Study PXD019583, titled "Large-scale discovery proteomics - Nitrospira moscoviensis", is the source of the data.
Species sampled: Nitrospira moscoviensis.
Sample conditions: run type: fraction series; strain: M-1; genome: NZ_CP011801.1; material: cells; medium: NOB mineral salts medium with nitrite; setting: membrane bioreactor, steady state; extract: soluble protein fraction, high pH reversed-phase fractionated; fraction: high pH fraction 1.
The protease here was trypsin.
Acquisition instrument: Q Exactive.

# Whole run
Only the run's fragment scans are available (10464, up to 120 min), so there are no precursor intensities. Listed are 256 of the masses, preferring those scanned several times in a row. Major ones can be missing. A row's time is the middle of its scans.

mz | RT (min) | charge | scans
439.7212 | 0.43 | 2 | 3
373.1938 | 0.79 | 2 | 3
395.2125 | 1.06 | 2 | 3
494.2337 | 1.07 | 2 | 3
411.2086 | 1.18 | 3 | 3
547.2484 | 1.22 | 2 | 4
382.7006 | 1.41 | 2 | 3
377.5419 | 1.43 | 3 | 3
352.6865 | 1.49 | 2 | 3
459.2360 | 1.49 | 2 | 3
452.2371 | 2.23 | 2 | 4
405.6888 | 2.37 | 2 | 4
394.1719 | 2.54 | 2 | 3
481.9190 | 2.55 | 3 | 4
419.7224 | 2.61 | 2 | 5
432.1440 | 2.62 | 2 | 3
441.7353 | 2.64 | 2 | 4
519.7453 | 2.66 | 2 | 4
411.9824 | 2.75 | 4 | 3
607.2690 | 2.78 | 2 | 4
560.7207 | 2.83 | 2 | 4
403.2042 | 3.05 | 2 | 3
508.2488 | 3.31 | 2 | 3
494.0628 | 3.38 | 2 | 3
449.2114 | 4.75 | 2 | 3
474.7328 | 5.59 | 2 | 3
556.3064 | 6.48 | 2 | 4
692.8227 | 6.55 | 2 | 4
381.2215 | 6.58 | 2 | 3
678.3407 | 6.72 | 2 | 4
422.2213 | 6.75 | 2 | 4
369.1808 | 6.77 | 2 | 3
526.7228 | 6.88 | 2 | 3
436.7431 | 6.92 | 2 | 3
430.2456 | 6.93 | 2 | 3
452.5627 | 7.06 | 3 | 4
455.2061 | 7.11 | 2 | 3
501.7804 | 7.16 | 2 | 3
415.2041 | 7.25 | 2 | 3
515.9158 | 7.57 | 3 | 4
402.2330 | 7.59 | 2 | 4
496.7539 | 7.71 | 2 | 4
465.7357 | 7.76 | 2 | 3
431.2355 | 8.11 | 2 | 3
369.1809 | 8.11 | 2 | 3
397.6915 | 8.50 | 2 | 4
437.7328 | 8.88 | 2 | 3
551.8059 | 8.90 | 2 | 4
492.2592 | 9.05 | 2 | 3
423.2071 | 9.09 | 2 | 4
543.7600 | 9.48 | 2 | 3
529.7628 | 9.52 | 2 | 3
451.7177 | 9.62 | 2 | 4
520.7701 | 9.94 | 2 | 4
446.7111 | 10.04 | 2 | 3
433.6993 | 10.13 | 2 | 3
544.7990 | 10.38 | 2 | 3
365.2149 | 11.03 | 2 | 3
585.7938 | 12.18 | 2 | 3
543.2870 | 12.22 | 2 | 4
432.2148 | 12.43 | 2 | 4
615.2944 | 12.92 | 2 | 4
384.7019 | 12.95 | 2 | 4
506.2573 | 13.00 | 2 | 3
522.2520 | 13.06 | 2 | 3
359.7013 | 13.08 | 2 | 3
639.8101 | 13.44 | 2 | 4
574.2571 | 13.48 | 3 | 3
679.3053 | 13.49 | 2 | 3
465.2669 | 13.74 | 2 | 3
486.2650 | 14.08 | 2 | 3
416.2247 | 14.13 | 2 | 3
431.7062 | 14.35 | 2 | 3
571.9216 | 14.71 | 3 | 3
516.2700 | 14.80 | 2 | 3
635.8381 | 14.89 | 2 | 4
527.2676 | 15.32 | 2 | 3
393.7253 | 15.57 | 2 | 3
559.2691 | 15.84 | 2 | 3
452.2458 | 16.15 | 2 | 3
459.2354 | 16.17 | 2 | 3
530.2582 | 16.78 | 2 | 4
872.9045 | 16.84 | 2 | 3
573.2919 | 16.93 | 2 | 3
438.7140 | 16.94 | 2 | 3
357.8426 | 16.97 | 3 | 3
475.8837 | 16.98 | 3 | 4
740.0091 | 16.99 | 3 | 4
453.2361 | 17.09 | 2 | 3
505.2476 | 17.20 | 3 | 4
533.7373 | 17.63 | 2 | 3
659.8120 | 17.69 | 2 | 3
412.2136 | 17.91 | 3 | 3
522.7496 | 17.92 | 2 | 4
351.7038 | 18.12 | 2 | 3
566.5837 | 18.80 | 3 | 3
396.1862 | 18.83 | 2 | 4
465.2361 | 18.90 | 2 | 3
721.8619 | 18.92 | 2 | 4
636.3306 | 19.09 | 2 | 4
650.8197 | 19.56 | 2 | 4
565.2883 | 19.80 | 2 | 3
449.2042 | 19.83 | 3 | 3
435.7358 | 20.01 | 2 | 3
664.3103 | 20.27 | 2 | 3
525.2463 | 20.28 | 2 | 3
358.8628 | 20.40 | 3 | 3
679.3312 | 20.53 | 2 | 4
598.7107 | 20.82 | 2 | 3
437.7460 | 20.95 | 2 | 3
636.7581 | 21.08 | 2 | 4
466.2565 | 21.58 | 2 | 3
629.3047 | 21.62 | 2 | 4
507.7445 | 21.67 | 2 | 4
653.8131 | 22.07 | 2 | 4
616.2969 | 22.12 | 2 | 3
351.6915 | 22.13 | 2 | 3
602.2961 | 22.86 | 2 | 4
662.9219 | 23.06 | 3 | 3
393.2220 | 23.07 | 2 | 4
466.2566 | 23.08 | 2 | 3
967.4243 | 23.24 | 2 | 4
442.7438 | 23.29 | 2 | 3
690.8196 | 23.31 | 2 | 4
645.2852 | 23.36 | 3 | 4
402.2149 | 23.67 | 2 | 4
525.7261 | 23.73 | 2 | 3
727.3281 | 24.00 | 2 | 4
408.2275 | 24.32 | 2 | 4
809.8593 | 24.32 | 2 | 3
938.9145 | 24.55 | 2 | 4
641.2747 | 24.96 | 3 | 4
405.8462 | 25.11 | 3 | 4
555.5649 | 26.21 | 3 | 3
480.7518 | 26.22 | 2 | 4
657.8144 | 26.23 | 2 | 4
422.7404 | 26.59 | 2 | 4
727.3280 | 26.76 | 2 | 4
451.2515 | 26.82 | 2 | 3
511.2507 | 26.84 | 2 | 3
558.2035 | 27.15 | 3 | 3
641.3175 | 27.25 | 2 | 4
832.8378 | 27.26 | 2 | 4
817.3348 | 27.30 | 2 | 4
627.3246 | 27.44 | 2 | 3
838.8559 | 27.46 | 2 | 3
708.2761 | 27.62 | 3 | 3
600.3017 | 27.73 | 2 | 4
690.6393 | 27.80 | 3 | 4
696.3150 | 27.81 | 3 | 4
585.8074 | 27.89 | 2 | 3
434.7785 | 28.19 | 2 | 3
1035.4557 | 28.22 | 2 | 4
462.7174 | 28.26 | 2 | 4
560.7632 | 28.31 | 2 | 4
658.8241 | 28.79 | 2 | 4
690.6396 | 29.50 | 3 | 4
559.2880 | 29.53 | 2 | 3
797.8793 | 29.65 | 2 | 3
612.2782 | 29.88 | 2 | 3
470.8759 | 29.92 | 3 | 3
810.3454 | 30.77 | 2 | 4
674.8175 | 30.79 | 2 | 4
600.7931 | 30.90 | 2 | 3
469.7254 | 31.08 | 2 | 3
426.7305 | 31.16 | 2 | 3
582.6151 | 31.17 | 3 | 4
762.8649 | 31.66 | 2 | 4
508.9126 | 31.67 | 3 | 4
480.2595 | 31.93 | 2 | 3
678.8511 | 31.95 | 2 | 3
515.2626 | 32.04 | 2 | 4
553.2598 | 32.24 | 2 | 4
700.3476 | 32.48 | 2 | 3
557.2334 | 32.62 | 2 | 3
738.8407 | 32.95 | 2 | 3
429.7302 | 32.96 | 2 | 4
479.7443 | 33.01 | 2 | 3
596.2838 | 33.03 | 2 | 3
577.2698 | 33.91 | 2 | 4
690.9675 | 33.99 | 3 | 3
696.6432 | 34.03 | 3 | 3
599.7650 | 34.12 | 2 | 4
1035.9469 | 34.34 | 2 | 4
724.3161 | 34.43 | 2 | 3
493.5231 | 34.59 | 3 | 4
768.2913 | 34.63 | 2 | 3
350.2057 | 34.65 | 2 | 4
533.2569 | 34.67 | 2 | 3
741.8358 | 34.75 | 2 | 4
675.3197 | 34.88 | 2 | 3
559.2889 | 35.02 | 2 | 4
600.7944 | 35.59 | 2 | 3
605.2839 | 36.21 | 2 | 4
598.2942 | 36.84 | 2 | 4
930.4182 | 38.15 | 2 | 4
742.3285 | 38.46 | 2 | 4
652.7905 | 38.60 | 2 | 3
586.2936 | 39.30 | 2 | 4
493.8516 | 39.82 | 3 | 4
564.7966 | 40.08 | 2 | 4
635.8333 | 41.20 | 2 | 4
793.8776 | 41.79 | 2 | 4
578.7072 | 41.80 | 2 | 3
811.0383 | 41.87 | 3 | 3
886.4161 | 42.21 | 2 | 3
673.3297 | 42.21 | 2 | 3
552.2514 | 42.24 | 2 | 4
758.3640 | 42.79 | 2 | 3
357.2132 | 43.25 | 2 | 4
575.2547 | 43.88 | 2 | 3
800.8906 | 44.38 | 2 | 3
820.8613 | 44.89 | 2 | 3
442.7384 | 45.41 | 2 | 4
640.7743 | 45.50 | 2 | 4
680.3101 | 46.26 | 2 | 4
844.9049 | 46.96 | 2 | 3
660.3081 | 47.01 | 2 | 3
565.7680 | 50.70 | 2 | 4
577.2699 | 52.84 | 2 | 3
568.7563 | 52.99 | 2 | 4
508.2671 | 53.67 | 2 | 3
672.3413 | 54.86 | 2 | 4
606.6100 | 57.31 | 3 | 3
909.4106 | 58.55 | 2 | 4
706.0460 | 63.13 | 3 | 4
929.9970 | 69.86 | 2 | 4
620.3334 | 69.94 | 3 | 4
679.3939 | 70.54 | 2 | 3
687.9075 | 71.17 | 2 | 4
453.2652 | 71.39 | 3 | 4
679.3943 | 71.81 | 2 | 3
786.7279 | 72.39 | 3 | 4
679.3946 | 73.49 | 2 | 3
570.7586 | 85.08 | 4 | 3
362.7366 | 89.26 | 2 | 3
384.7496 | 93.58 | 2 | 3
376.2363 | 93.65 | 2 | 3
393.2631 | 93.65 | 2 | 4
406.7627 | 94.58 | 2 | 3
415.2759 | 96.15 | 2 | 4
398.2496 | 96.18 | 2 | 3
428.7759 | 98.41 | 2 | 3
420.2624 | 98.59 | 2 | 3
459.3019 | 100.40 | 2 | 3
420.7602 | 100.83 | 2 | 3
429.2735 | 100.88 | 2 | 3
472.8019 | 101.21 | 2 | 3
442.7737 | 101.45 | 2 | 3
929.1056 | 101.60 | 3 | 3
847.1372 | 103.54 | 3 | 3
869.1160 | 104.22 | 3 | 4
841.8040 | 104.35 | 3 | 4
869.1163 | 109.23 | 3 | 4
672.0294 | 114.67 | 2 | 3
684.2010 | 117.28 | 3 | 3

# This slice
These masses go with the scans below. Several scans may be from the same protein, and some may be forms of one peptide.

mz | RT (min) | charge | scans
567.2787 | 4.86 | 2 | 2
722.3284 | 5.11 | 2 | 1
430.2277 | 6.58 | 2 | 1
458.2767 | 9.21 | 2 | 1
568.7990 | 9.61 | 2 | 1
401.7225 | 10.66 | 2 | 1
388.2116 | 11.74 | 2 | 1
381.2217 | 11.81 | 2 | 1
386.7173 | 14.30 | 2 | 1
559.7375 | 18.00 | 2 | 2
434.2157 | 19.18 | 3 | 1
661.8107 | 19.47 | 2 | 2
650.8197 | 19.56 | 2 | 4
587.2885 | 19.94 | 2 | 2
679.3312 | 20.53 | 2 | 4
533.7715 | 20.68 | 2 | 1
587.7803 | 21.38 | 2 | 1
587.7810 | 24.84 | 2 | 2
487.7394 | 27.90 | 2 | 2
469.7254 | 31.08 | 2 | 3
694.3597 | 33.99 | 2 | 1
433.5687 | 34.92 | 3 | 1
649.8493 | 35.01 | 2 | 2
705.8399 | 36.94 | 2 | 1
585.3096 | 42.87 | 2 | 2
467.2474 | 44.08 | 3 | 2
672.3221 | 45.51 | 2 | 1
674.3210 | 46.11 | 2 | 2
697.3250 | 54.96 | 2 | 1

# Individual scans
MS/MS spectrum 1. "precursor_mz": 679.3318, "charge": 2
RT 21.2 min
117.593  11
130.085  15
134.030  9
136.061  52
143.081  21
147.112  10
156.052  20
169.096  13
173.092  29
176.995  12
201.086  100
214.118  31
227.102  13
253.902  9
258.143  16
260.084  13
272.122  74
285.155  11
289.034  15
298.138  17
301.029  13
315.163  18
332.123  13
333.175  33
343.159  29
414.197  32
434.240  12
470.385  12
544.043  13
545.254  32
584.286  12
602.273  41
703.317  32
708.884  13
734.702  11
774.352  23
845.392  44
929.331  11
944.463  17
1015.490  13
Peak identities:
- y1 +K, 147.112
- y2 +E(cam), 333.175
- y4 +PD, 545.254
- y5 +G, 602.273
- y6 +T, 703.317
- y7 +A, 774.352
- y8 +A, 845.392
- y9 +V, 944.463
- y10 +A, 1015.490
- b2 +AE, 201.086
- b3 +A, 272.122
- b4 +A, 343.159
- b5 +A, 414.197
- y1-NH3, 130.085
- y2-H2O, 315.163
- a2, 173.092
- int. AA, 143.081
- int. AAA, 214.118
Best candidate: AEAAAVAATGPDE(cam)K
Match confidence: likely, 70%
Competing matches: none close
From: YokE-like PH domain-containing protein (NITMOv2_0928, A0A0K2G9U2), if the peptide is right

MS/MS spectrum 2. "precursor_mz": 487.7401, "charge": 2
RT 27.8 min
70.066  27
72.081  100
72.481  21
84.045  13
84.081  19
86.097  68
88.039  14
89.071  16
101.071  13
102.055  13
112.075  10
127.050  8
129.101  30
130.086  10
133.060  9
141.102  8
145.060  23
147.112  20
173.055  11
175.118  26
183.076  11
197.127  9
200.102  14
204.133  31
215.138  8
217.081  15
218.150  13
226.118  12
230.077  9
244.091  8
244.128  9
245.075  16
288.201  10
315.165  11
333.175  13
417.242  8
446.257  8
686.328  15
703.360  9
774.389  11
Peak identities:
- y1 +K, 147.112
- y2 +G, 204.133
- y3 +E, 333.175
- y4 +L, 446.257
- y6 +QE, 703.360
- b2 +DG, 173.055
- y1-H2O, 129.101
- y1-NH3, 130.086
- y3-H2O, 315.165
- y6-NH3, 686.328
- a1, 88.039
- a2, 145.060
- a3, 244.128
- V immonium, 72.081
- E-H2O immonium, 84.045
- K-NH3 immonium, 84.081
- L/I immonium, 86.097
- Q immonium, 101.071
- E immonium, 102.055
Best candidate: DGVQELEGK
Match confidence: confident, 99%
Competing matches: none close
From: Cell division protein FtsX (NITMOv2_3560, A0A0K2GH69)

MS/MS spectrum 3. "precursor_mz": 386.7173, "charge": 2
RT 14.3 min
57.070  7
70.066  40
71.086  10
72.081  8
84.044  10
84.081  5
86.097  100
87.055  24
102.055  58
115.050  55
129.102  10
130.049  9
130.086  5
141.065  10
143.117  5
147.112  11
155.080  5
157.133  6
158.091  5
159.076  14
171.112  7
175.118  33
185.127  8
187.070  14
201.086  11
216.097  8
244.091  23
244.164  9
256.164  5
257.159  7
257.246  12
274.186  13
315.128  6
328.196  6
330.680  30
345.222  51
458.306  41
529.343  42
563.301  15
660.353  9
Peak identities:
- y1 +R, 175.118
- y2 +V, 274.186
- y3 +A, 345.222
- y4 +L, 458.306
- y5 +A, 529.343
- b2 +GG, 115.050
- b3 +E, 244.091
- b4 +A, 315.128
- y1-NH3, 158.091
- y2-NH3, 257.159
- y3-NH3, 328.196
- a2, 87.055
- a3, 216.097
- int. AV-CO, 143.117
- int. AL-CO, 157.133
- int. GE-CO, 159.076
- int. AV, 171.112
- int. AL, 185.127
- int. GE, 187.070
- int. EA, 201.086
- int. ALA, 256.164
- V immonium, 72.081
- E-H2O immonium, 84.044
- L/I immonium, 86.097
- E immonium, 102.055
Best candidate: GGEALAVR
Match confidence: confident, 99%
Competing matches: none close
From: 3-oxoacyl-(Acyl-carrier-protein) reductase (fabG, A0A0K2GHN6)

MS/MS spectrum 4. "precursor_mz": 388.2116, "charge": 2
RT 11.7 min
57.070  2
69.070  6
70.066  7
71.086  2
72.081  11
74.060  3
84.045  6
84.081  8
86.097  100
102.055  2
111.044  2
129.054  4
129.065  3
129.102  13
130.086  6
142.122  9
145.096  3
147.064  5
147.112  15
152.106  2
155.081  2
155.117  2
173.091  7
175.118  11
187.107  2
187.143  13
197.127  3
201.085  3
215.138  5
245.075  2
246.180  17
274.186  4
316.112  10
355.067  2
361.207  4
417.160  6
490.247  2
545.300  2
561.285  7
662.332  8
Peak identities:
- y1 +K, 147.112
- y2 +V, 246.180
- y3 +D, 361.207
- y4 +E, 490.247
- y5 +A, 561.285
- y6 +T, 662.332
- b2 +IT, 215.138
- y1-H2O, 129.102
- y1-NH3, 130.086
- b2-H2O, 197.127
- a2, 187.143
- int. TA-CO, 145.096
- int. TA-H2O, 155.081
- int. TA, 173.091
- int. AE, 201.085
- int. ED, 245.075
- int. AED, 316.112
- int. TAED, 417.160
- V immonium, 72.081
- T immonium, 74.060
- E-H2O immonium, 84.045
- K-NH3 immonium, 84.081
- L/I immonium, 86.097
- E immonium, 102.055
Best candidate: ITAEDVK
Match confidence: confident, 99%
Competing matches: none close
From: Dihydrolipoamide acetyltransferase component of pyruvate dehydrogenase complex (aceF, A0A0K2GHK3)

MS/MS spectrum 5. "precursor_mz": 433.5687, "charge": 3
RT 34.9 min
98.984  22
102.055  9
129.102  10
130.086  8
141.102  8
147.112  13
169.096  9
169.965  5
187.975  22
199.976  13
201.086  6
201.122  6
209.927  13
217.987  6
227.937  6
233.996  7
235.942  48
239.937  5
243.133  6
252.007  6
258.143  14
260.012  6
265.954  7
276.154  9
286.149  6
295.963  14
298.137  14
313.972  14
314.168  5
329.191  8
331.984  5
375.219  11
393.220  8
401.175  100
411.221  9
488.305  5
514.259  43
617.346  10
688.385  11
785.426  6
Peak identities:
- y1 +K, 147.112
- y2 +E, 276.154
- y3 +V, 375.219
- y4 +I, 488.305
- y5 +E, 617.346
- y6 +A, 688.385
- y7 +P, 785.426
- y7^2, 393.220
- b2 +RE, 286.149
- b3 +D, 401.175
- b4 +I, 514.259
- y1-H2O, 129.102
- y1-NH3, 130.086
- y2-H2O, 258.143
- int. PA-CO, 141.102
- int. PA, 169.096
- int. AE, 201.086
- int. EI, 243.133
- int. PAE, 298.137
- int. AEI, 314.168
- int. IPAE, 411.221
- E immonium, 102.055
Best candidate: REDIPAEIVEK
Match confidence: confident, 99%
Competing matches: none close
From: Elongation factor Ts (tsf, A0A0K2GC36)

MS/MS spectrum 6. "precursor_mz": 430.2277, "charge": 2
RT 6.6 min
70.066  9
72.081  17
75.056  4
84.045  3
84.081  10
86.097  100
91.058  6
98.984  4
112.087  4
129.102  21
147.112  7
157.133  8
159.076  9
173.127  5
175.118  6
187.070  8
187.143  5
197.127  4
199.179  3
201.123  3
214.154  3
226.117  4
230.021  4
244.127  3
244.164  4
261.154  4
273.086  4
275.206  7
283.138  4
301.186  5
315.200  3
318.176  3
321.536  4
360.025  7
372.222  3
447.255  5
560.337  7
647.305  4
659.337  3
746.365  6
Peak identities:
- y1 +K, 147.112
- y2 +P, 244.164
- y3 +G, 301.186
- y4 +A, 372.222
- y7 +DAT, 659.337
- y8 +S, 746.365
- b2 +LS, 201.123
- y1-H2O, 129.102
- a2, 173.127
- int. DA-CO, 159.076
- int. DA, 187.070
- int. AGP, 226.117
- int. ATA, 244.127
- P immonium, 70.066
- K-NH3 immonium, 84.081
- L/I immonium, 86.097
Best candidate: LSDATAGPK
Match confidence: confident, 99%
Competing matches: none close
From: Biopolymer transport protein ExbD (exbD, A0A0K2GGM3)

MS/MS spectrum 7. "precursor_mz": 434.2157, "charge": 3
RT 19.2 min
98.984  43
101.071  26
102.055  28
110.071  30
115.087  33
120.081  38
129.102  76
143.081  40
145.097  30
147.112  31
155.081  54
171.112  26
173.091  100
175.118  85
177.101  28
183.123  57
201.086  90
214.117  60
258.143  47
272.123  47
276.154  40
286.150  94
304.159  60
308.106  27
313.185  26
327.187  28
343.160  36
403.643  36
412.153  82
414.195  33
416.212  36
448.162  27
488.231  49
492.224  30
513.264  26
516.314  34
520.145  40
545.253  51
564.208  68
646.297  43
Peak identities:
- y1 +K, 147.112
- y2 +E, 276.154
- y4 +PD, 488.231
- y5 +G, 545.253
- y6 +T, 646.297
- b2 +AE, 201.086
- b3 +A, 272.123
- b4 +A, 343.160
- b5 +A, 414.195
- b6 +V, 513.264
- y1-H2O, 129.102
- y2-H2O, 258.143
- a2, 173.091
- int. AAA, 214.117
- int. AAAV, 313.185
- E immonium, 102.055
Best candidate: AEAAAVAATGPDEK
Match confidence: confident, 99%
Competing matches: none close
From: YokE-like PH domain-containing protein (NITMOv2_0928, A0A0K2G9U2)

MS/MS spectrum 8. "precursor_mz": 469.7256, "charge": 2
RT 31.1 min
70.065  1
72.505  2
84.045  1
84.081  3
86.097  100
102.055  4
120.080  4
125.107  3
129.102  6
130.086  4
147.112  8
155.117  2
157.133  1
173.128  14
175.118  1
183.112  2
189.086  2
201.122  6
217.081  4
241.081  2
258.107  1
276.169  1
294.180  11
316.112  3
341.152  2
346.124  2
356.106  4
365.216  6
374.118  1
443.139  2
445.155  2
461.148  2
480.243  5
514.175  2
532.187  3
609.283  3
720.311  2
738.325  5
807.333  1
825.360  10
Peak identities:
- y1 +K, 147.112
- y2 +F, 294.180
- y3 +A, 365.216
- y4 +D, 480.243
- y5 +E, 609.283
- y6 +E, 738.325
- y7 +S, 825.360
- b2 +LS, 201.122
- y1-H2O, 129.102
- y1-NH3, 130.086
- y2-H2O, 276.169
- y6-H2O, 720.311
- b2-H2O, 183.112
- a2, 173.128
- int. SE-CO, 189.086
- int. SE, 217.081
- int. EDA, 316.112
- int. SEE, 346.124
- int. EED-H2O, 356.106
- int. EED, 374.118
- int. EEDA, 445.155
- int. SEED, 461.148
- E-H2O immonium, 84.045
- K-NH3 immonium, 84.081
- L/I immonium, 86.097
- E immonium, 102.055
- F immonium, 120.080
Best candidate: LSEEDAFK
Match confidence: confident, 99%
Competing matches: none close
From: ANTAR domain-containing protein (NITMOv2_1249, A0A0K2GAP7)

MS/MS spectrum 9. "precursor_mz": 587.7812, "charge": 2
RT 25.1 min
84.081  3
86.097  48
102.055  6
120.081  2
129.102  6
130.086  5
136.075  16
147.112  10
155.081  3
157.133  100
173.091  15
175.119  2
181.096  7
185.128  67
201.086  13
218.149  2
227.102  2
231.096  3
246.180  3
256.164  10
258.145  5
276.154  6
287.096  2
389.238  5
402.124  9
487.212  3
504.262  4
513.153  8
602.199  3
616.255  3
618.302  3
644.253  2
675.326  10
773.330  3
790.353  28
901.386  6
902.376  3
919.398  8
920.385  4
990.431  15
Peak identities:
- y1 +K, 147.112
- y2 +E, 276.154
- y3 +I, 389.238
- y4 +D, 504.262
- y5 +N, 618.302
- y6 +G, 675.326
- y7 +N(deam), 790.353
- y8 +E, 919.398
- y9 +A, 990.431
- b2 +AL, 185.128
- b3 +A, 256.164
- y1-H2O, 129.102
- y1-NH3, 130.086
- y2-H2O, 258.145
- y7-NH3, 773.330
- y8-H2O, 901.386
- y8-NH3, 902.376
- y9-NH3^2, 487.212
- a2, 157.133
- int. AE-CO, 173.091
- int. AE, 201.086
- int. N(deam)GN, 287.096
- int. N(deam)GND, 402.124
- K-NH3 immonium, 84.081
- L/I immonium, 86.097
- E immonium, 102.055
Best candidate: ALAEN(deam)GNDIEK
Match confidence: confident, 99%
Competing matches: none close
From: Elongation factor Ts (tsf, A0A0K2GC36)

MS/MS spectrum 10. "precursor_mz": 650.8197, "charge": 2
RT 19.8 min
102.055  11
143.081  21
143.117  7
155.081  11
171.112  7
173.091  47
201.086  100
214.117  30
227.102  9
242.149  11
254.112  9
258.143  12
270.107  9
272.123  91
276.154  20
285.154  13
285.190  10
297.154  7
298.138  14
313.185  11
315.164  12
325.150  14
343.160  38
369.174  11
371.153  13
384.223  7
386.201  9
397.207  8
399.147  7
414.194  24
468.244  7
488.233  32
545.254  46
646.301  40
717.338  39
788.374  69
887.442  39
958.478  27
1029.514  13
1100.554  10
Same neutral mass as scan 7, at another charge. Recurring here: scan 7's b2, b3, b4, b5, y2, y4, y5 and y6.
Peak identities:
- y2 +EK, 276.154
- y4 +PD, 488.233
- y5 +G, 545.254
- y6 +T, 646.301
- y7 +A, 717.338
- y8 +A, 788.374
- y9 +V, 887.442
- y10 +A, 958.478
- y11 +A, 1029.514
- y12 +A, 1100.554
- b2 +AE, 201.086
- b3 +A, 272.123
- b4 +A, 343.160
- b5 +A, 414.194
- y2-H2O, 258.143
- b3-H2O, 254.112
- b4-H2O, 325.150
- a2, 173.091
- a4, 315.164
- a5, 386.201
- int. AA, 143.081
- int. AV-CO, 143.117
- int. GP, 155.081
- int. AV, 171.112
- int. AAA, 214.117
- int. AAV, 242.149
- int. GPD, 270.107
- int. AAAV, 313.185
- int. TGPD, 371.153
- int. GPDE, 399.147
- E immonium, 102.055
Best candidate: AEAAAVAATGPDEK
Match confidence: confident, 99%
Competing matches: none close
From: YokE-like PH domain-containing protein (NITMOv2_0928, A0A0K2G9U2)

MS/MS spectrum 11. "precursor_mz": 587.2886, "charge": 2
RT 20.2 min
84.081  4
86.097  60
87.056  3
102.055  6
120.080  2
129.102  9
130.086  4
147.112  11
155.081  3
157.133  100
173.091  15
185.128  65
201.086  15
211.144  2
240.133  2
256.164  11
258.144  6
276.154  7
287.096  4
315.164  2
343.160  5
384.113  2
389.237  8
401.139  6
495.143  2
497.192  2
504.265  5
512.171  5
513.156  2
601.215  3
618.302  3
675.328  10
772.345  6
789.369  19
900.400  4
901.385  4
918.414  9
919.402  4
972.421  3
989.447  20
Against scan 9, the neutral mass is about 0.99 Da lighter. Recurring here: that scan's b2, b3, y1, y2, y3, y4, y5 and y6. Moved by the same mass: that scan's y7 to 789.369, y8 to 918.414, y9 to 989.447.
Peak identities:
- y1 +K, 147.112
- y2 +E, 276.154
- y3 +I, 389.237
- y4 +D, 504.265
- y5 +N, 618.302
- y6 +G, 675.328
- y7 +N, 789.369
- y8 +E, 918.414
- y9 +A, 989.447
- b2 +AL, 185.128
- b3 +A, 256.164
- y1-H2O, 129.102
- y1-NH3, 130.086
- y2-H2O, 258.144
- y7-NH3, 772.345
- y8-H2O, 900.400
- y8-NH3, 901.385
- y9-NH3, 972.421
- a2, 157.133
- int. AE-CO, 173.091
- int. AE, 201.086
- int. GND, 287.096
- int. NDI, 343.160
- int. NGND, 401.139
- K-NH3 immonium, 84.081
- L/I immonium, 86.097
- N immonium, 87.056
- E immonium, 102.055
Best candidate: ALAENGNDIEK
Match confidence: confident, 99%
Competing matches: none close
From: Elongation factor Ts (tsf, A0A0K2GC36)

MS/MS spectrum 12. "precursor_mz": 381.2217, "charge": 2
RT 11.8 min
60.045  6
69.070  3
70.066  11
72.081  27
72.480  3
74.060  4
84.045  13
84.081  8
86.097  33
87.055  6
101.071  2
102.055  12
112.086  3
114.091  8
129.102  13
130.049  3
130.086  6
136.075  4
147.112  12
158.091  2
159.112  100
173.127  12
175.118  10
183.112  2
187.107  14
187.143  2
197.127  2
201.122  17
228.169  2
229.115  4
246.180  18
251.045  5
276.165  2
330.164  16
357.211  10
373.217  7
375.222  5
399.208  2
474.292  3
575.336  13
Peak identities:
- y1 +K, 147.112
- y2 +V, 246.180
- y3 +E, 375.222
- y4 +V, 474.292
- y5 +T, 575.336
- b2 +SV, 187.107
- y1-H2O, 129.102
- y1-NH3, 130.086
- y2-H2O, 228.169
- y3-H2O, 357.211
- a1, 60.045
- a2, 159.112
- int. VT-CO, 173.127
- int. VT-H2O, 183.112
- int. VT, 201.122
- int. VE, 229.115
- int. TVE, 330.164
- V immonium, 72.081
- T immonium, 74.060
- E-H2O immonium, 84.045
- K-NH3 immonium, 84.081
- E immonium, 102.055
Best candidate: SVTVEVK
Match confidence: confident, 99%
Competing matches: none close
From: Uncharacterized protein (NITMOv2_3123, A0A0K2GFZ0)

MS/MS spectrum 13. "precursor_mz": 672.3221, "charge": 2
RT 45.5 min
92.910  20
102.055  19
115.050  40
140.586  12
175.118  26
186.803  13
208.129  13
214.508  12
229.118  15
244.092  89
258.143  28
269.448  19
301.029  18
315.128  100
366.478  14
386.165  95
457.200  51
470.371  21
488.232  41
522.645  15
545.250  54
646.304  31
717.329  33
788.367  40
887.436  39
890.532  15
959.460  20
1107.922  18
Compared with scan 7, this peptide measures about 43.00 Da heavier. The peaks in common include that scan's y4, y5 and y6. Shifted by that mass: that scan's b2 to 244.092, b3 to 315.128, b4 to 386.165, b5 to 457.200.
Peak identities:
- y4, 488.232
- y5 +G, 545.250
- y6 +T, 646.304
- y7 +A, 717.329
- y8 +A, 788.367
- y9 +V, 887.436
- b1 +(carb)-A, 115.050
- b2 +E, 244.092
- b3 +A, 315.128
- b4 +A, 386.165
- b5 +A, 457.200
- y2-H2O, 258.143
- E immonium, 102.055
Best candidate: (carb)-AEAAAVAATGPDEK
Match confidence: probable, 90%
Competing matches: none close
From: YokE-like PH domain-containing protein (NITMOv2_0928, A0A0K2G9U2)

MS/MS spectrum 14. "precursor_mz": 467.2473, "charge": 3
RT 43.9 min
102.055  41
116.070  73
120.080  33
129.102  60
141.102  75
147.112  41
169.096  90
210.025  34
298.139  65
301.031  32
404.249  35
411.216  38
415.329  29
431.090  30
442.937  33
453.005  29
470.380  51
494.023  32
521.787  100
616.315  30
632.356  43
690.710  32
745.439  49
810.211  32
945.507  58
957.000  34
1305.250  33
Peak identities:
- y1 +K, 147.112
- y3 +KE, 404.249
- y5 +VE, 632.356
- y6 +I, 745.439
- y8 +AE, 945.507
- y9^2 +P, 521.787
- y1-H2O, 129.102
- a1, 102.055
- int. PAE, 298.139
Best candidate: EDIPAEIVEKEK
Match confidence: probable, 95%
Competing matches: none close
From: Elongation factor Ts (tsf, A0A0K2GC36)

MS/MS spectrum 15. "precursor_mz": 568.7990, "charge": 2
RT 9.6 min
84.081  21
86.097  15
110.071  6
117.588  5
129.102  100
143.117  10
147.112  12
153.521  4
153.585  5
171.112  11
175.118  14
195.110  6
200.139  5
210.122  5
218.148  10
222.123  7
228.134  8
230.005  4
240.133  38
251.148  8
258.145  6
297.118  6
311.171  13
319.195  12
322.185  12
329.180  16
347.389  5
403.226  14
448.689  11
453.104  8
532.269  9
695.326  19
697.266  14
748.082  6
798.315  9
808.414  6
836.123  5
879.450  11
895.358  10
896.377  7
Peak identities:
- y1 +K, 147.112
- y2 +A, 218.148
- y4 +GQ, 403.226
- y5 +E, 532.269
- y6 +Y, 695.326
- y7 +I, 808.414
- y8 +A, 879.450
- b2 +EK, 258.145
- b3 +A, 329.180
- y1-H2O, 129.102
- y2-H2O, 200.139
- b2-H2O, 240.133
- b3-H2O, 311.171
- K-NH3 immonium, 84.081
- L/I immonium, 86.097
Best candidate: EKAIYEGQAK
Match confidence: confident, 99%
Competing matches: none close
From: Elongation factor Ts (tsf, A0A0K2GC36)

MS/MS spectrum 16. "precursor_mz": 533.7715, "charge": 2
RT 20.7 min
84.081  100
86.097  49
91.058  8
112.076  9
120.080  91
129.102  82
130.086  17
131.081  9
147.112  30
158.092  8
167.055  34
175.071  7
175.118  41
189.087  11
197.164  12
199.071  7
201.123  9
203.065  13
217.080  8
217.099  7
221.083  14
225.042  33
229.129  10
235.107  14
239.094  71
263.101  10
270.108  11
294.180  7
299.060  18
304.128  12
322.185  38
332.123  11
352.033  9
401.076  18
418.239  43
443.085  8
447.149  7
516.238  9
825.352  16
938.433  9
Compared with scan 8, this peptide measures about 128.09 Da heavier. Recurring here: that scan's y1, y2 and y7.
Peak identities:
- y1 +K, 147.112
- y2 +F, 294.180
- y7, 825.352
- y8 +L, 938.433
- y1-H2O, 129.102
- y1-NH3, 130.086
- K-NH3 immonium, 84.081
- L/I immonium, 86.097
- F immonium, 120.080
Best candidate: KLSEEDAFK
Match confidence: confident, 98%
Competing matches: none close
From: ANTAR domain-containing protein (NITMOv2_1249, A0A0K2GAP7)

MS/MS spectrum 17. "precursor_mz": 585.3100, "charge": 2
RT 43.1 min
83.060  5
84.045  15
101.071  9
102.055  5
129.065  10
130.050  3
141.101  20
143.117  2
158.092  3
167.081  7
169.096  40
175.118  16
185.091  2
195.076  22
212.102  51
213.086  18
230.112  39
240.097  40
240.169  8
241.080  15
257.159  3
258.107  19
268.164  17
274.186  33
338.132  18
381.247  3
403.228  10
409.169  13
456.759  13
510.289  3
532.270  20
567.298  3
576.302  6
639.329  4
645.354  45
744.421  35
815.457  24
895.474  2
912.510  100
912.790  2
Peak identities:
- y1 +R, 175.118
- y2 +V, 274.186
- y3 +E, 403.228
- y4 +E, 532.270
- y5 +L, 645.354
- y6 +V, 744.421
- y7 +A, 815.457
- y8 +P, 912.510
- y8^2, 456.759
- b2 +QE, 258.107
- y1-NH3, 158.092
- y2-NH3, 257.159
- b2-H2O, 240.097
- b2-NH3, 241.080
- b3-NH3, 338.132
- b4-NH3, 409.169
- a1, 101.071
- a2, 230.112
- parent-H2O^2, 576.302
- int. PA-CO, 141.101
- int. PA, 169.096
- int. PAV, 268.164
- int. PAVL, 381.247
- int. PAVLE, 510.289
- int. PAVLEE, 639.329
- E-H2O immonium, 84.045
- E immonium, 102.055
Best candidate: QEPAVLEEVR
Match confidence: confident, 99%
Competing matches: none close
From: Serine hydroxymethyltransferase (glyA, A0A0K2G6K8)

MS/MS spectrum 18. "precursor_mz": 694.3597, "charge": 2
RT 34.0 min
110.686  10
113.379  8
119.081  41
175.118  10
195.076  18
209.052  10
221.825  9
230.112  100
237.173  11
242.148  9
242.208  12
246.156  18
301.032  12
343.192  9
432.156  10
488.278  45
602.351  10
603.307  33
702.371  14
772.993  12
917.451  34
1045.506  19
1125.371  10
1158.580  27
Peak identities:
- y1 +R, 175.118
- y2 +A, 246.156
- y4 +EL, 488.278
- y5 +N(deam), 603.307
- y6 +V, 702.371
- y8 +SQ, 917.451
- y9 +Q, 1045.506
- y10 +L, 1158.580
- b2 +TQ, 230.112
- b3 +L, 343.192
- int. QL, 242.148
Best candidate: TQLQSQVN(deam)ELAR
Match confidence: confident, 98%
Competing matches: none close
From: Putative Murein lipoprotein (Modular protein) (NITMOv2_2049, A0A0K2GBY7)

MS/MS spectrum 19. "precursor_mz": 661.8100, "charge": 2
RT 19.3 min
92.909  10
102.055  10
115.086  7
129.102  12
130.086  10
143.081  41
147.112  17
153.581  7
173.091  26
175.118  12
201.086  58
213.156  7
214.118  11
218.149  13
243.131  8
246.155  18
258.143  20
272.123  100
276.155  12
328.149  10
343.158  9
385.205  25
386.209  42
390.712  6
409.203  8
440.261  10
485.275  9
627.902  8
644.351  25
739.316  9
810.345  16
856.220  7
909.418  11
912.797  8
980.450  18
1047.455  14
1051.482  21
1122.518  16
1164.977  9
Against scan 7, this peptide measures about 21.98 Da heavier. Recurring here: scan 7's b2, b3, b4, y1 and y2.
Peak identities:
- y1 +K, 147.112
- y2 +E, 276.155
- y7, 739.316
- y8 +A, 810.345
- y9 +V, 909.418
- y10 +A, 980.450
- y11 +A, 1051.482
- y12 +A, 1122.518
- b2 +AE, 201.086
- b3 +A, 272.123
- b4 +A, 343.158
- b12, 1047.455
- y1-H2O, 129.102
- y1-NH3, 130.086
- y2-H2O, 258.143
- a2, 173.091
- int. AA-CO, 115.086
- int. AA, 143.081
- int. AAA, 214.118
- E immonium, 102.055
Best candidate: AEAAAVAATGPDEK with a sodium ion in place of a proton (+21.982 Da); the site is not settled
Match confidence: probable, 90%
Competing matches: none close
From: YokE-like PH domain-containing protein (NITMOv2_0928, A0A0K2G9U2)

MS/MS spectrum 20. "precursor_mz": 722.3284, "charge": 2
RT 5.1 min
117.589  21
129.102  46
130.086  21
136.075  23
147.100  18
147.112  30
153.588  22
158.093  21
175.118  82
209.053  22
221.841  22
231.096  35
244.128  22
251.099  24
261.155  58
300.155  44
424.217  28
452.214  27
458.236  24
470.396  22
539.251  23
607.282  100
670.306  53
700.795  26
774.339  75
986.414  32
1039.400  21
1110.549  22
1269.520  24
Peak identities:
- y1 +R, 175.118
- y9, 774.339
- y11 +PD, 986.414
- y13^2 +AR, 607.282
- b2 +TE, 231.096
- b4 +AR, 458.236
- b6 +PD, 670.306
- b14, 1269.520
- y1-NH3, 158.093
Best candidate: TEARPDGGAGQGGDR
Match confidence: likely, 80%
Competing matches: none close
From: Dihydrolipoamide acetyltransferase component of pyruvate dehydrogenase complex (aceF, A0A0K2GHK3), if the peptide is right

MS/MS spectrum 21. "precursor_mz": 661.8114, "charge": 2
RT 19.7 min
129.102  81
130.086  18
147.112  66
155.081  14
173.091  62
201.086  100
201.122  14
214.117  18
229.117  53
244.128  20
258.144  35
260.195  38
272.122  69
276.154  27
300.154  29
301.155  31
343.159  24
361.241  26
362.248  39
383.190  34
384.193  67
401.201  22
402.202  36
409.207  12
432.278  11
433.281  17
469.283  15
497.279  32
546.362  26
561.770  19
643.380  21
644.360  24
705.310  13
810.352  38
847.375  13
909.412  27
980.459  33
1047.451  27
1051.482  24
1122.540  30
Same precursor as scan 19 and at about the same time. The peaks in common include scan 19's b12, y1, y2, y8, y9, y10, y11 and y12.
Peak identities:
- y1 +K, 147.112
- y2 +E, 276.154
- y8, 810.352
- y9 +V, 909.412
- y10 +A, 980.459
- y11 +A, 1051.482
- y12 +A, 1122.540
- y12^2, 561.770
- b2 +AE, 201.086
- b3 +A, 272.122
- b4 +A, 343.159
- b12, 1047.451
- y1-H2O, 129.102
- y1-NH3, 130.086
- y2-H2O, 258.144
- a2, 173.091
- a3, 244.128
- int. GP, 155.081
- int. AAA, 214.117
Best candidate: AEAAAVAATGPDEK, carrying a sodium ion in place of a proton (+21.982 Da) at an undetermined site
Match confidence: probable, 90%
Competing matches: none close
From: YokE-like PH domain-containing protein (NITMOv2_0928, A0A0K2G9U2)

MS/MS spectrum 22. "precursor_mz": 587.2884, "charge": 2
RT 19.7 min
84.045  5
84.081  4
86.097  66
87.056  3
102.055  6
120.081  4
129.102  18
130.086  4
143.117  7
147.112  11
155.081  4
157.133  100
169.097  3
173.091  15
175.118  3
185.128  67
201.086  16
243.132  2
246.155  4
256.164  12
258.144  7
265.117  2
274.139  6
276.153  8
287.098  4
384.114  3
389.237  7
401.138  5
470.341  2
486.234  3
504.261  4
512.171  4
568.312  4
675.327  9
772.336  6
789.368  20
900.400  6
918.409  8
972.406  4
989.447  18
Same precursor as scan 11 and at about the same time. Recurring here: that scan's y1, y2, y3, y4, y6, y7, y8 and y9.
Peak identities:
- y1 +K, 147.112
- y2 +E, 276.153
- y3 +I, 389.237
- y4 +D, 504.261
- y6 +GN, 675.327
- y7 +N, 789.368
- y8 +E, 918.409
- y9 +A, 989.447
- b2 +AL, 185.128
- b3 +A, 256.164
- y1-H2O, 129.102
- y1-NH3, 130.086
- y2-H2O, 258.144
- y7-NH3, 772.336
- y8-H2O, 900.400
- a2, 157.133
- int. AE-CO, 173.091
- int. AE, 201.086
- int. IE, 243.132
- int. GND, 287.098
- int. NGND, 401.138
- E-H2O immonium, 84.045
- K-NH3 immonium, 84.081
- L/I immonium, 86.097
- N immonium, 87.056
- E immonium, 102.055
Best candidate: ALAENGNDIEK
Match confidence: confident, 99%
Competing matches: none close
From: Elongation factor Ts (tsf, A0A0K2GC36)

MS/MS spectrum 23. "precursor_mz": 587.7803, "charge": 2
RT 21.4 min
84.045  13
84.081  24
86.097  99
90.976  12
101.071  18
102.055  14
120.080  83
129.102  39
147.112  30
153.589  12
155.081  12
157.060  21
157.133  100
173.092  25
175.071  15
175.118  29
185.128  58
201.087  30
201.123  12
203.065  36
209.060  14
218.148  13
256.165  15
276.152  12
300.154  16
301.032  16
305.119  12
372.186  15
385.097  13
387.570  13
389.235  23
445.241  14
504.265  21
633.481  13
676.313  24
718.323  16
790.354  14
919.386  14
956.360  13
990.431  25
Same precursor as scan 9, but 4 min earlier. A modification may sit on another residue here, which would move the fragments between the two sites. Shared peaks include that scan's b3, y1, y2, y3, y4, y7, y8 and y9.
Peak identities:
- y1 +K, 147.112
- y2 +E, 276.152
- y3 +I, 389.235
- y4 +D, 504.265
- y6 +GN(deam), 676.313
- y7 +N, 790.354
- y8 +E, 919.386
- y9 +A, 990.431
- b2 +AL, 185.128
- b3 +A, 256.165
- y1-H2O, 129.102
- a2, 157.133
- int. AE-CO, 173.092
- int. AE, 201.087
- E-H2O immonium, 84.045
- K-NH3 immonium, 84.081
- L/I immonium, 86.097
- E immonium, 102.055
Best candidate: ALAENGN(deam)DIEK
Match confidence: probable, 90%
Competing matches: ALAEN(deam)GNDIEK (unlikely, 10%)
The doubt is over which residue is modified.
From: Elongation factor Ts (tsf, A0A0K2GC36)

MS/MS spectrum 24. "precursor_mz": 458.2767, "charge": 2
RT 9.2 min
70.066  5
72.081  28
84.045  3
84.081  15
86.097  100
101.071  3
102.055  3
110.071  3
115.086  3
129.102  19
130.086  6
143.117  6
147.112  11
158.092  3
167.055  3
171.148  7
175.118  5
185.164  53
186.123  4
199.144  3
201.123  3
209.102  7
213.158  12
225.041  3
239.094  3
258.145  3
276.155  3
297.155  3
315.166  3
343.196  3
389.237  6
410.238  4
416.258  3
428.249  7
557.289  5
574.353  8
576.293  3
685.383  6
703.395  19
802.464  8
Peak identities:
- y1 +K, 147.112
- y2 +E, 276.155
- y3 +L, 389.237
- y5 +GK, 574.353
- y6 +E, 703.395
- y7 +V, 802.464
- b2 +IV, 213.158
- y1-H2O, 129.102
- y1-NH3, 130.086
- y2-H2O, 258.145
- y6-H2O, 685.383
- y6-H2O^2, 343.196
- a2, 185.164
- int. GK, 186.123
- int. EGK-H2O, 297.155
- int. EGK, 315.166
- int. EGKL, 428.249
- V immonium, 72.081
- E-H2O immonium, 84.045
- K-NH3 immonium, 84.081
- L/I immonium, 86.097
- E immonium, 102.055
Best candidate: IVEGKLEK
Match confidence: probable, 95%
Competing matches: none close
From: Elongation factor Ts (tsf, A0A0K2GC36)

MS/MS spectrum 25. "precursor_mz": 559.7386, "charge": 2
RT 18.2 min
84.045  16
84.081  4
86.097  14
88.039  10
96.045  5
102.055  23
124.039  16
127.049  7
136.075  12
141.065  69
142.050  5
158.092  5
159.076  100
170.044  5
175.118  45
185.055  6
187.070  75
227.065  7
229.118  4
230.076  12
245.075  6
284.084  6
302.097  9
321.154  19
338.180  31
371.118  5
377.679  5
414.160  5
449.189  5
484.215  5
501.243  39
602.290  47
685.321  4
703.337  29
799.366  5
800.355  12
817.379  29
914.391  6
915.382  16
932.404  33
Peak identities:
- y1 +R, 175.118
- y2 +Y, 338.180
- y3 +Y, 501.243
- y4 +T, 602.290
- y5 +T, 703.337
- y6 +N, 817.379
- y7 +D, 932.404
- b2 +GE, 187.070
- b3 +D, 302.097
- y1-NH3, 158.092
- y2-NH3, 321.154
- y3-NH3, 484.215
- y5-H2O, 685.321
- y6-H2O, 799.366
- y6-NH3, 800.355
- y7-H2O, 914.391
- y7-NH3, 915.382
- b3-H2O, 284.084
- a2, 159.076
- int. ED-H2O, 227.065
- int. DN, 230.076
- int. ED, 245.075
- E-H2O immonium, 84.045
- D immonium, 88.039
- E immonium, 102.055
- Y immonium, 136.075
Best candidate: GEDNTTYYR
Match confidence: confident, 99%
Competing matches: none close
From: Adenosylhomocysteinase (ahcY, A0A0K2G8F8)

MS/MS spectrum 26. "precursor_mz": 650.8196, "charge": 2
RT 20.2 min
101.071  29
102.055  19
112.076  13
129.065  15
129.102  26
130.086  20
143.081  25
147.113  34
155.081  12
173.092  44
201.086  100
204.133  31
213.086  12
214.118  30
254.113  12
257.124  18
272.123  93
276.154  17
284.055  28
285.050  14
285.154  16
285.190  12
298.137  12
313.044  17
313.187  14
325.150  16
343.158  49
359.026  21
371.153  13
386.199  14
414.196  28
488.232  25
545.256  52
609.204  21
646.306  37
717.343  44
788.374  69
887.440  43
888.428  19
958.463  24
The same precursor as scan 10 and at about the same time. Shared peaks include scan 10's b5, y2, y4, y5, y6, y7, y8 and y9.
Peak identities:
- y1 +K, 147.113
- y2 +E, 276.154
- y4 +PD, 488.232
- y5 +G, 545.256
- y6 +T, 646.306
- y7 +A, 717.343
- y8 +A, 788.374
- y9 +V, 887.440
- b2 +AE, 201.086
- b3 +A, 272.123
- b4 +A, 343.158
- b5 +A, 414.196
- y1-H2O, 129.102
- y1-NH3, 130.086
- b3-H2O, 254.113
- b4-H2O, 325.150
- a2, 173.092
- a5, 386.199
- int. AA, 143.081
- int. GP, 155.081
- int. PD, 213.086
- int. AAA, 214.118
- int. AAAV, 313.187
- int. TGPD, 371.153
- E immonium, 102.055
Best candidate: AEAAAVAATGPDEK
Match confidence: confident, 99%
Competing matches: none close
From: YokE-like PH domain-containing protein (NITMOv2_0928, A0A0K2G9U2)

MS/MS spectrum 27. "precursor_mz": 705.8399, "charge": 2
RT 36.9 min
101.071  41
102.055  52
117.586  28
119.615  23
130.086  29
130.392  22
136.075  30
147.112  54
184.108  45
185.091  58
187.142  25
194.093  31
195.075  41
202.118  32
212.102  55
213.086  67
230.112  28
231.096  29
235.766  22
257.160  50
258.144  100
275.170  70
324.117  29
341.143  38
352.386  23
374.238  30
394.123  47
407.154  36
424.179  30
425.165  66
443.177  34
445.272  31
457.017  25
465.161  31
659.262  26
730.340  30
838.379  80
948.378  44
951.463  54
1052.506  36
Peak identities:
- y1 +K, 147.112
- y2 +Q, 275.170
- y3 +V, 374.238
- y4 +A, 445.272
- y7 +DYD, 838.379
- y8 +I, 951.463
- y9 +T, 1052.506
- b2 +QT, 230.112
- y1-NH3, 130.086
- y2-H2O, 257.160
- y2-NH3, 258.144
- b2-H2O, 212.102
- b2-NH3, 213.086
- b3-H2O, 341.143
- b4-NH3, 443.177
- b8-H2O, 948.378
- a1, 101.071
- a2, 202.118
- int. TE, 231.096
- int. DYD, 394.123
- int. DYDA, 465.161
- E immonium, 102.055
- Y immonium, 136.075
Best candidate: QTETIDYDAVQK
Match confidence: confident, 99%
Competing matches: none close
From: Serine hydroxymethyltransferase (glyA, A0A0K2G6K8)

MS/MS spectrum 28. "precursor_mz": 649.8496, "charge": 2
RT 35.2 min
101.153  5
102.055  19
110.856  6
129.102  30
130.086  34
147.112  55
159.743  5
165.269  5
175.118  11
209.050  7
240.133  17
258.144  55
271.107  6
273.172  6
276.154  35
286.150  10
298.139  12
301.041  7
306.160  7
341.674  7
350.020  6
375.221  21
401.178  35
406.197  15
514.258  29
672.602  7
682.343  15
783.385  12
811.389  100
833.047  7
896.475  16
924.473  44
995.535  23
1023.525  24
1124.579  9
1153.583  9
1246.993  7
Same neutral mass as scan 5, at another charge and at about the same time. The peaks in common include scan 5's b2, b3, b4, y1, y2 and y3.
Peak identities:
- y1 +K, 147.112
- y2 +E, 276.154
- y3 +V, 375.221
- b2 +RE, 286.150
- b3 +D, 401.178
- b4 +I, 514.258
- b5^2 +P, 306.160
- b6 +A, 682.343
- b6^2, 341.674
- b7 +E, 811.389
- b7^2, 406.197
- b8 +I, 924.473
- y1-H2O, 129.102
- y1-NH3, 130.086
- y2-H2O, 258.144
- y9-H2O, 995.535
- y10-H2O, 1124.579
- a8, 896.475
- int. PAE, 298.139
- E immonium, 102.055
Best candidate: REDIPAEIVEK
Match confidence: confident, 99%
Competing matches: none close
From: Elongation factor Ts (tsf, A0A0K2GC36)

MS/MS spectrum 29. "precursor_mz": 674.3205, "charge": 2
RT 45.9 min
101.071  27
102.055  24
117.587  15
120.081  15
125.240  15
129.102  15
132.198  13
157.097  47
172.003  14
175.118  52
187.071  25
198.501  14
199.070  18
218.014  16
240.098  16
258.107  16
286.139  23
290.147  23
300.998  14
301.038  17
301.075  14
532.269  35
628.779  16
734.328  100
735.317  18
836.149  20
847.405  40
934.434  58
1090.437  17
Peak identities:
- y1 +R, 175.118
- y2 +D, 290.147
- y4 +LE, 532.269
- y6 +SD, 734.328
- y7 +L, 847.405
- y8 +S, 934.434
- b2 +VG, 157.097
- b3 +E, 286.139
- a2, 129.102
- int. GE, 187.071
- int. EQ-H2O, 240.098
- int. EQ, 258.107
- Q immonium, 101.071
- E immonium, 102.055
Best candidate: VGEQSLSDLEDR
Match confidence: confident, 99%
Competing matches: none close
From: Sigma-54 dependent transcriptional regulator (NITMOv2_3257, A0A0K2GG98)

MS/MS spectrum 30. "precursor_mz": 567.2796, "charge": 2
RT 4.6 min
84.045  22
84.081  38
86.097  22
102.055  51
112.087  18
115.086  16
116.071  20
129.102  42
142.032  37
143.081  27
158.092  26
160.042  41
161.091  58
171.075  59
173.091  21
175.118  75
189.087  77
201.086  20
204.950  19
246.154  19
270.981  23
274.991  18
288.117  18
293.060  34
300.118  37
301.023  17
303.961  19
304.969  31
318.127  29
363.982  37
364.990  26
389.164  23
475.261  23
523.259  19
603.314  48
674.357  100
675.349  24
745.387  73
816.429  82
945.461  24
Peak identities:
- y1 +R, 175.118
- y2 +A, 246.154
- y4 +QT, 475.261
- y5 +Q, 603.314
- y6 +A, 674.357
- y7 +A, 745.387
- y8 +A, 816.429
- y9 +E, 945.461
- b2 +TS, 189.087
- b3 +E, 318.127
- b4 +A, 389.164
- y1-NH3, 158.092
- b2-H2O, 171.075
- b3-H2O, 300.118
- a2, 161.091
- int. AA-CO, 115.086
- int. AA, 143.081
- int. TA, 173.091
- int. EA, 201.086
- int. SEA, 288.117
- E-H2O immonium, 84.045
- E immonium, 102.055
- R-NH3 immonium, 112.087
Best candidate: TSEAAAQQTAR
Match confidence: confident, 99%
Competing matches: none close
From: 3-oxoacyl-(Acyl-carrier-protein) reductase (fabG, A0A0K2GHN6)

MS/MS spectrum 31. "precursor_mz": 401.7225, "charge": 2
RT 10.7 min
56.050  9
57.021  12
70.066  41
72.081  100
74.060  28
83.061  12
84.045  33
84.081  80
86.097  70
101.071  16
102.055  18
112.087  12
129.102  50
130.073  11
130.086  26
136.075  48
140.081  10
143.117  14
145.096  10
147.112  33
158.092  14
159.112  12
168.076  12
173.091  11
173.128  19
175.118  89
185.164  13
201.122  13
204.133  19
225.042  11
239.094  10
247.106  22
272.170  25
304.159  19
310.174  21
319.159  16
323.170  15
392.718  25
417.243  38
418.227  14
Peak identities:
- y1 +R, 175.118
- y2 +E, 304.159
- y3 +L, 417.243
- b2-H2O, 168.076
- a1, 101.071
- a2, 158.092
- parent-H2O^2, 392.718
- V immonium, 72.081
- T immonium, 74.060
- E-H2O immonium, 84.045
- L/I immonium, 86.097
- E immonium, 102.055
- R-NH3 immonium, 112.087
Best candidate: QGTVLER
Match confidence: probable, 90%
Competing matches: none close
From: Putative pentaheme cytochrome c (NITMOv2_3598, A0A0K2GGB1)

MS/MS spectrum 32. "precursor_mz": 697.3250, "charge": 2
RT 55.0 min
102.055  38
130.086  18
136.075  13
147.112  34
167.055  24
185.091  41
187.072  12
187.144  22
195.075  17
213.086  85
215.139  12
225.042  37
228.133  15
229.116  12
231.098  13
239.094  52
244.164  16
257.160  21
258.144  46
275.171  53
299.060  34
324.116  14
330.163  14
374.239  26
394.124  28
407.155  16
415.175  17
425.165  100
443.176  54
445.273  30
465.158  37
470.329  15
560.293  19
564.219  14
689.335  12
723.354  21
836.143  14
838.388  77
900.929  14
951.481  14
Compared with scan 27, the neutral mass is about 17.03 Da lighter. Shared peaks include scan 27's y1, y2, y3, y4, y7 and y8. Moved by the same mass: that scan's b2 to 213.086.
Peak identities:
- y1 +K, 147.112
- y2 +Q, 275.171
- y3 +V, 374.239
- y4 +A, 445.273
- y5 +D, 560.293
- y6 +Y, 723.354
- y7 +D, 838.388
- y8 +I, 951.481
- b2 +(pyro)-QT, 213.086
- b4 +ET, 443.176
- y1-NH3, 130.086
- y2-H2O, 257.160
- y2-NH3, 258.144
- b2-H2O, 195.075
- b3-H2O, 324.116
- b4-H2O, 425.165
- a2, 185.091
- int. DA, 187.072
- int. TI-CO, 187.144
- int. TI, 215.139
- int. VQ, 228.133
- int. ID, 229.116
- int. TE, 231.098
- int. TID, 330.163
- int. DYD, 394.124
- int. DYDA, 465.158
- E immonium, 102.055
- Y immonium, 136.075
Best candidate: (pyro)-QTETIDYDAVQK
Match confidence: confident, 99%
Competing matches: none close
From: Serine hydroxymethyltransferase (glyA, A0A0K2G6K8)

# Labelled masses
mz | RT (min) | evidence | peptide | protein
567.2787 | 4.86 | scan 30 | TSEAAAQQTAR | fabG
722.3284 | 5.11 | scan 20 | TEARPDGGAGQGGDR (uncertain) | aceF, if the peptide is right
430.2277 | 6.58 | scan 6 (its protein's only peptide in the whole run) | LSDATAGPK | exbD (rests on one peptide)
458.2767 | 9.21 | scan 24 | IVEGKLEK | tsf
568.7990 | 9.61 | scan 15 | EKAIYEGQAK | tsf
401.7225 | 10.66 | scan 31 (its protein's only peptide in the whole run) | QGTVLER | Putative pentaheme cytochrome c (A0A0K2GGB1) (rests on one peptide)
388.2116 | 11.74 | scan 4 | ITAEDVK | aceF
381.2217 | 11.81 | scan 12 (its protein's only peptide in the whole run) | SVTVEVK | Uncharacterized protein (A0A0K2GFZ0) (rests on one peptide)
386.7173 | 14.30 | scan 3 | GGEALAVR | fabG
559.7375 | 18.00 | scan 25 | GEDNTTYYR | ahcY
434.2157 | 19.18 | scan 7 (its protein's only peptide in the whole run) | AEAAAVAATGPDEK | YokE-like PH domain-containing protein (A0A0K2G9U2) (rests on one peptide)
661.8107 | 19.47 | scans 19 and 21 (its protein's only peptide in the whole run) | AEAAAVAATGPDEK plus a sodium ion in place of a proton (+21.982 Da), site not determined | YokE-like PH domain-containing protein (A0A0K2G9U2) (rests on one peptide)
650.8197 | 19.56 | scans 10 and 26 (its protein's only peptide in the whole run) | AEAAAVAATGPDEK | YokE-like PH domain-containing protein (A0A0K2G9U2) (rests on one peptide)
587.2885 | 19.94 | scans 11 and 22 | ALAENGNDIEK | tsf
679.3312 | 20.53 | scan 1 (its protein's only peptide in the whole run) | AEAAAVAATGPDE(cam)K (uncertain) | YokE-like PH domain-containing protein (A0A0K2G9U2), if the peptide is right (rests on one peptide)
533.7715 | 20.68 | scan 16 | KLSEEDAFK | ANTAR domain-containing protein (A0A0K2GAP7)
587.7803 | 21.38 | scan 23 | ALAENGN(deam)DIEK (site uncertain) | tsf
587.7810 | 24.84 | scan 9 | ALAEN(deam)GNDIEK | tsf
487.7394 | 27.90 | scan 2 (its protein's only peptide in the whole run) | DGVQELEGK | Cell division protein FtsX (A0A0K2GH69) (rests on one peptide)
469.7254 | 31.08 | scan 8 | LSEEDAFK | ANTAR domain-containing protein (A0A0K2GAP7)
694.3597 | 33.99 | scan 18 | TQLQSQVN(deam)ELAR | Putative Murein lipoprotein (Modular protein) (A0A0K2GBY7)
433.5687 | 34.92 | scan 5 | REDIPAEIVEK | tsf
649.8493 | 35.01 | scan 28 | REDIPAEIVEK | tsf
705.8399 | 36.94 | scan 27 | QTETIDYDAVQK | glyA
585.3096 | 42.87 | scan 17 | QEPAVLEEVR | glyA
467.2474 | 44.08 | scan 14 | EDIPAEIVEKEK | tsf
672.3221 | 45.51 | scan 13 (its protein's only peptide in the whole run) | (carb)-AEAAAVAATGPDEK | YokE-like PH domain-containing protein (A0A0K2G9U2) (rests on one peptide)
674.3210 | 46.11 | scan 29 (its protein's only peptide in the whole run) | VGEQSLSDLEDR | Sigma-54 dependent transcriptional regulator (A0A0K2GG98) (rests on one peptide)
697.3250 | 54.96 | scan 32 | (pyro)-QTETIDYDAVQK | glyA

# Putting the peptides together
- Scans 3 and 30: 2 peptides of 3-oxoacyl-(Acyl-carrier-protein) reductase (fabG, A0A0K2GHN6). These scans cover residues 36-46 and 52-59 of its 244 residues.
- Scans 5, 9, 11, 14, 15, 22, 23, 24 and 28: 5 peptides of Elongation factor Ts (tsf, A0A0K2GC36). These scans cover residues 25-35, 111-131 and 143-150 of its 198 residues.
- Scans 8 and 16: 2 peptides of ANTAR domain-containing protein (NITMOv2_1249, A0A0K2GAP7). These scans cover residues 377-385 of its 420 residues.
- Scans 17, 27 and 32: 2 peptides of Serine hydroxymethyltransferase (glyA, A0A0K2G6K8). These scans cover residues 153-164 and 395-404 of its 420 residues.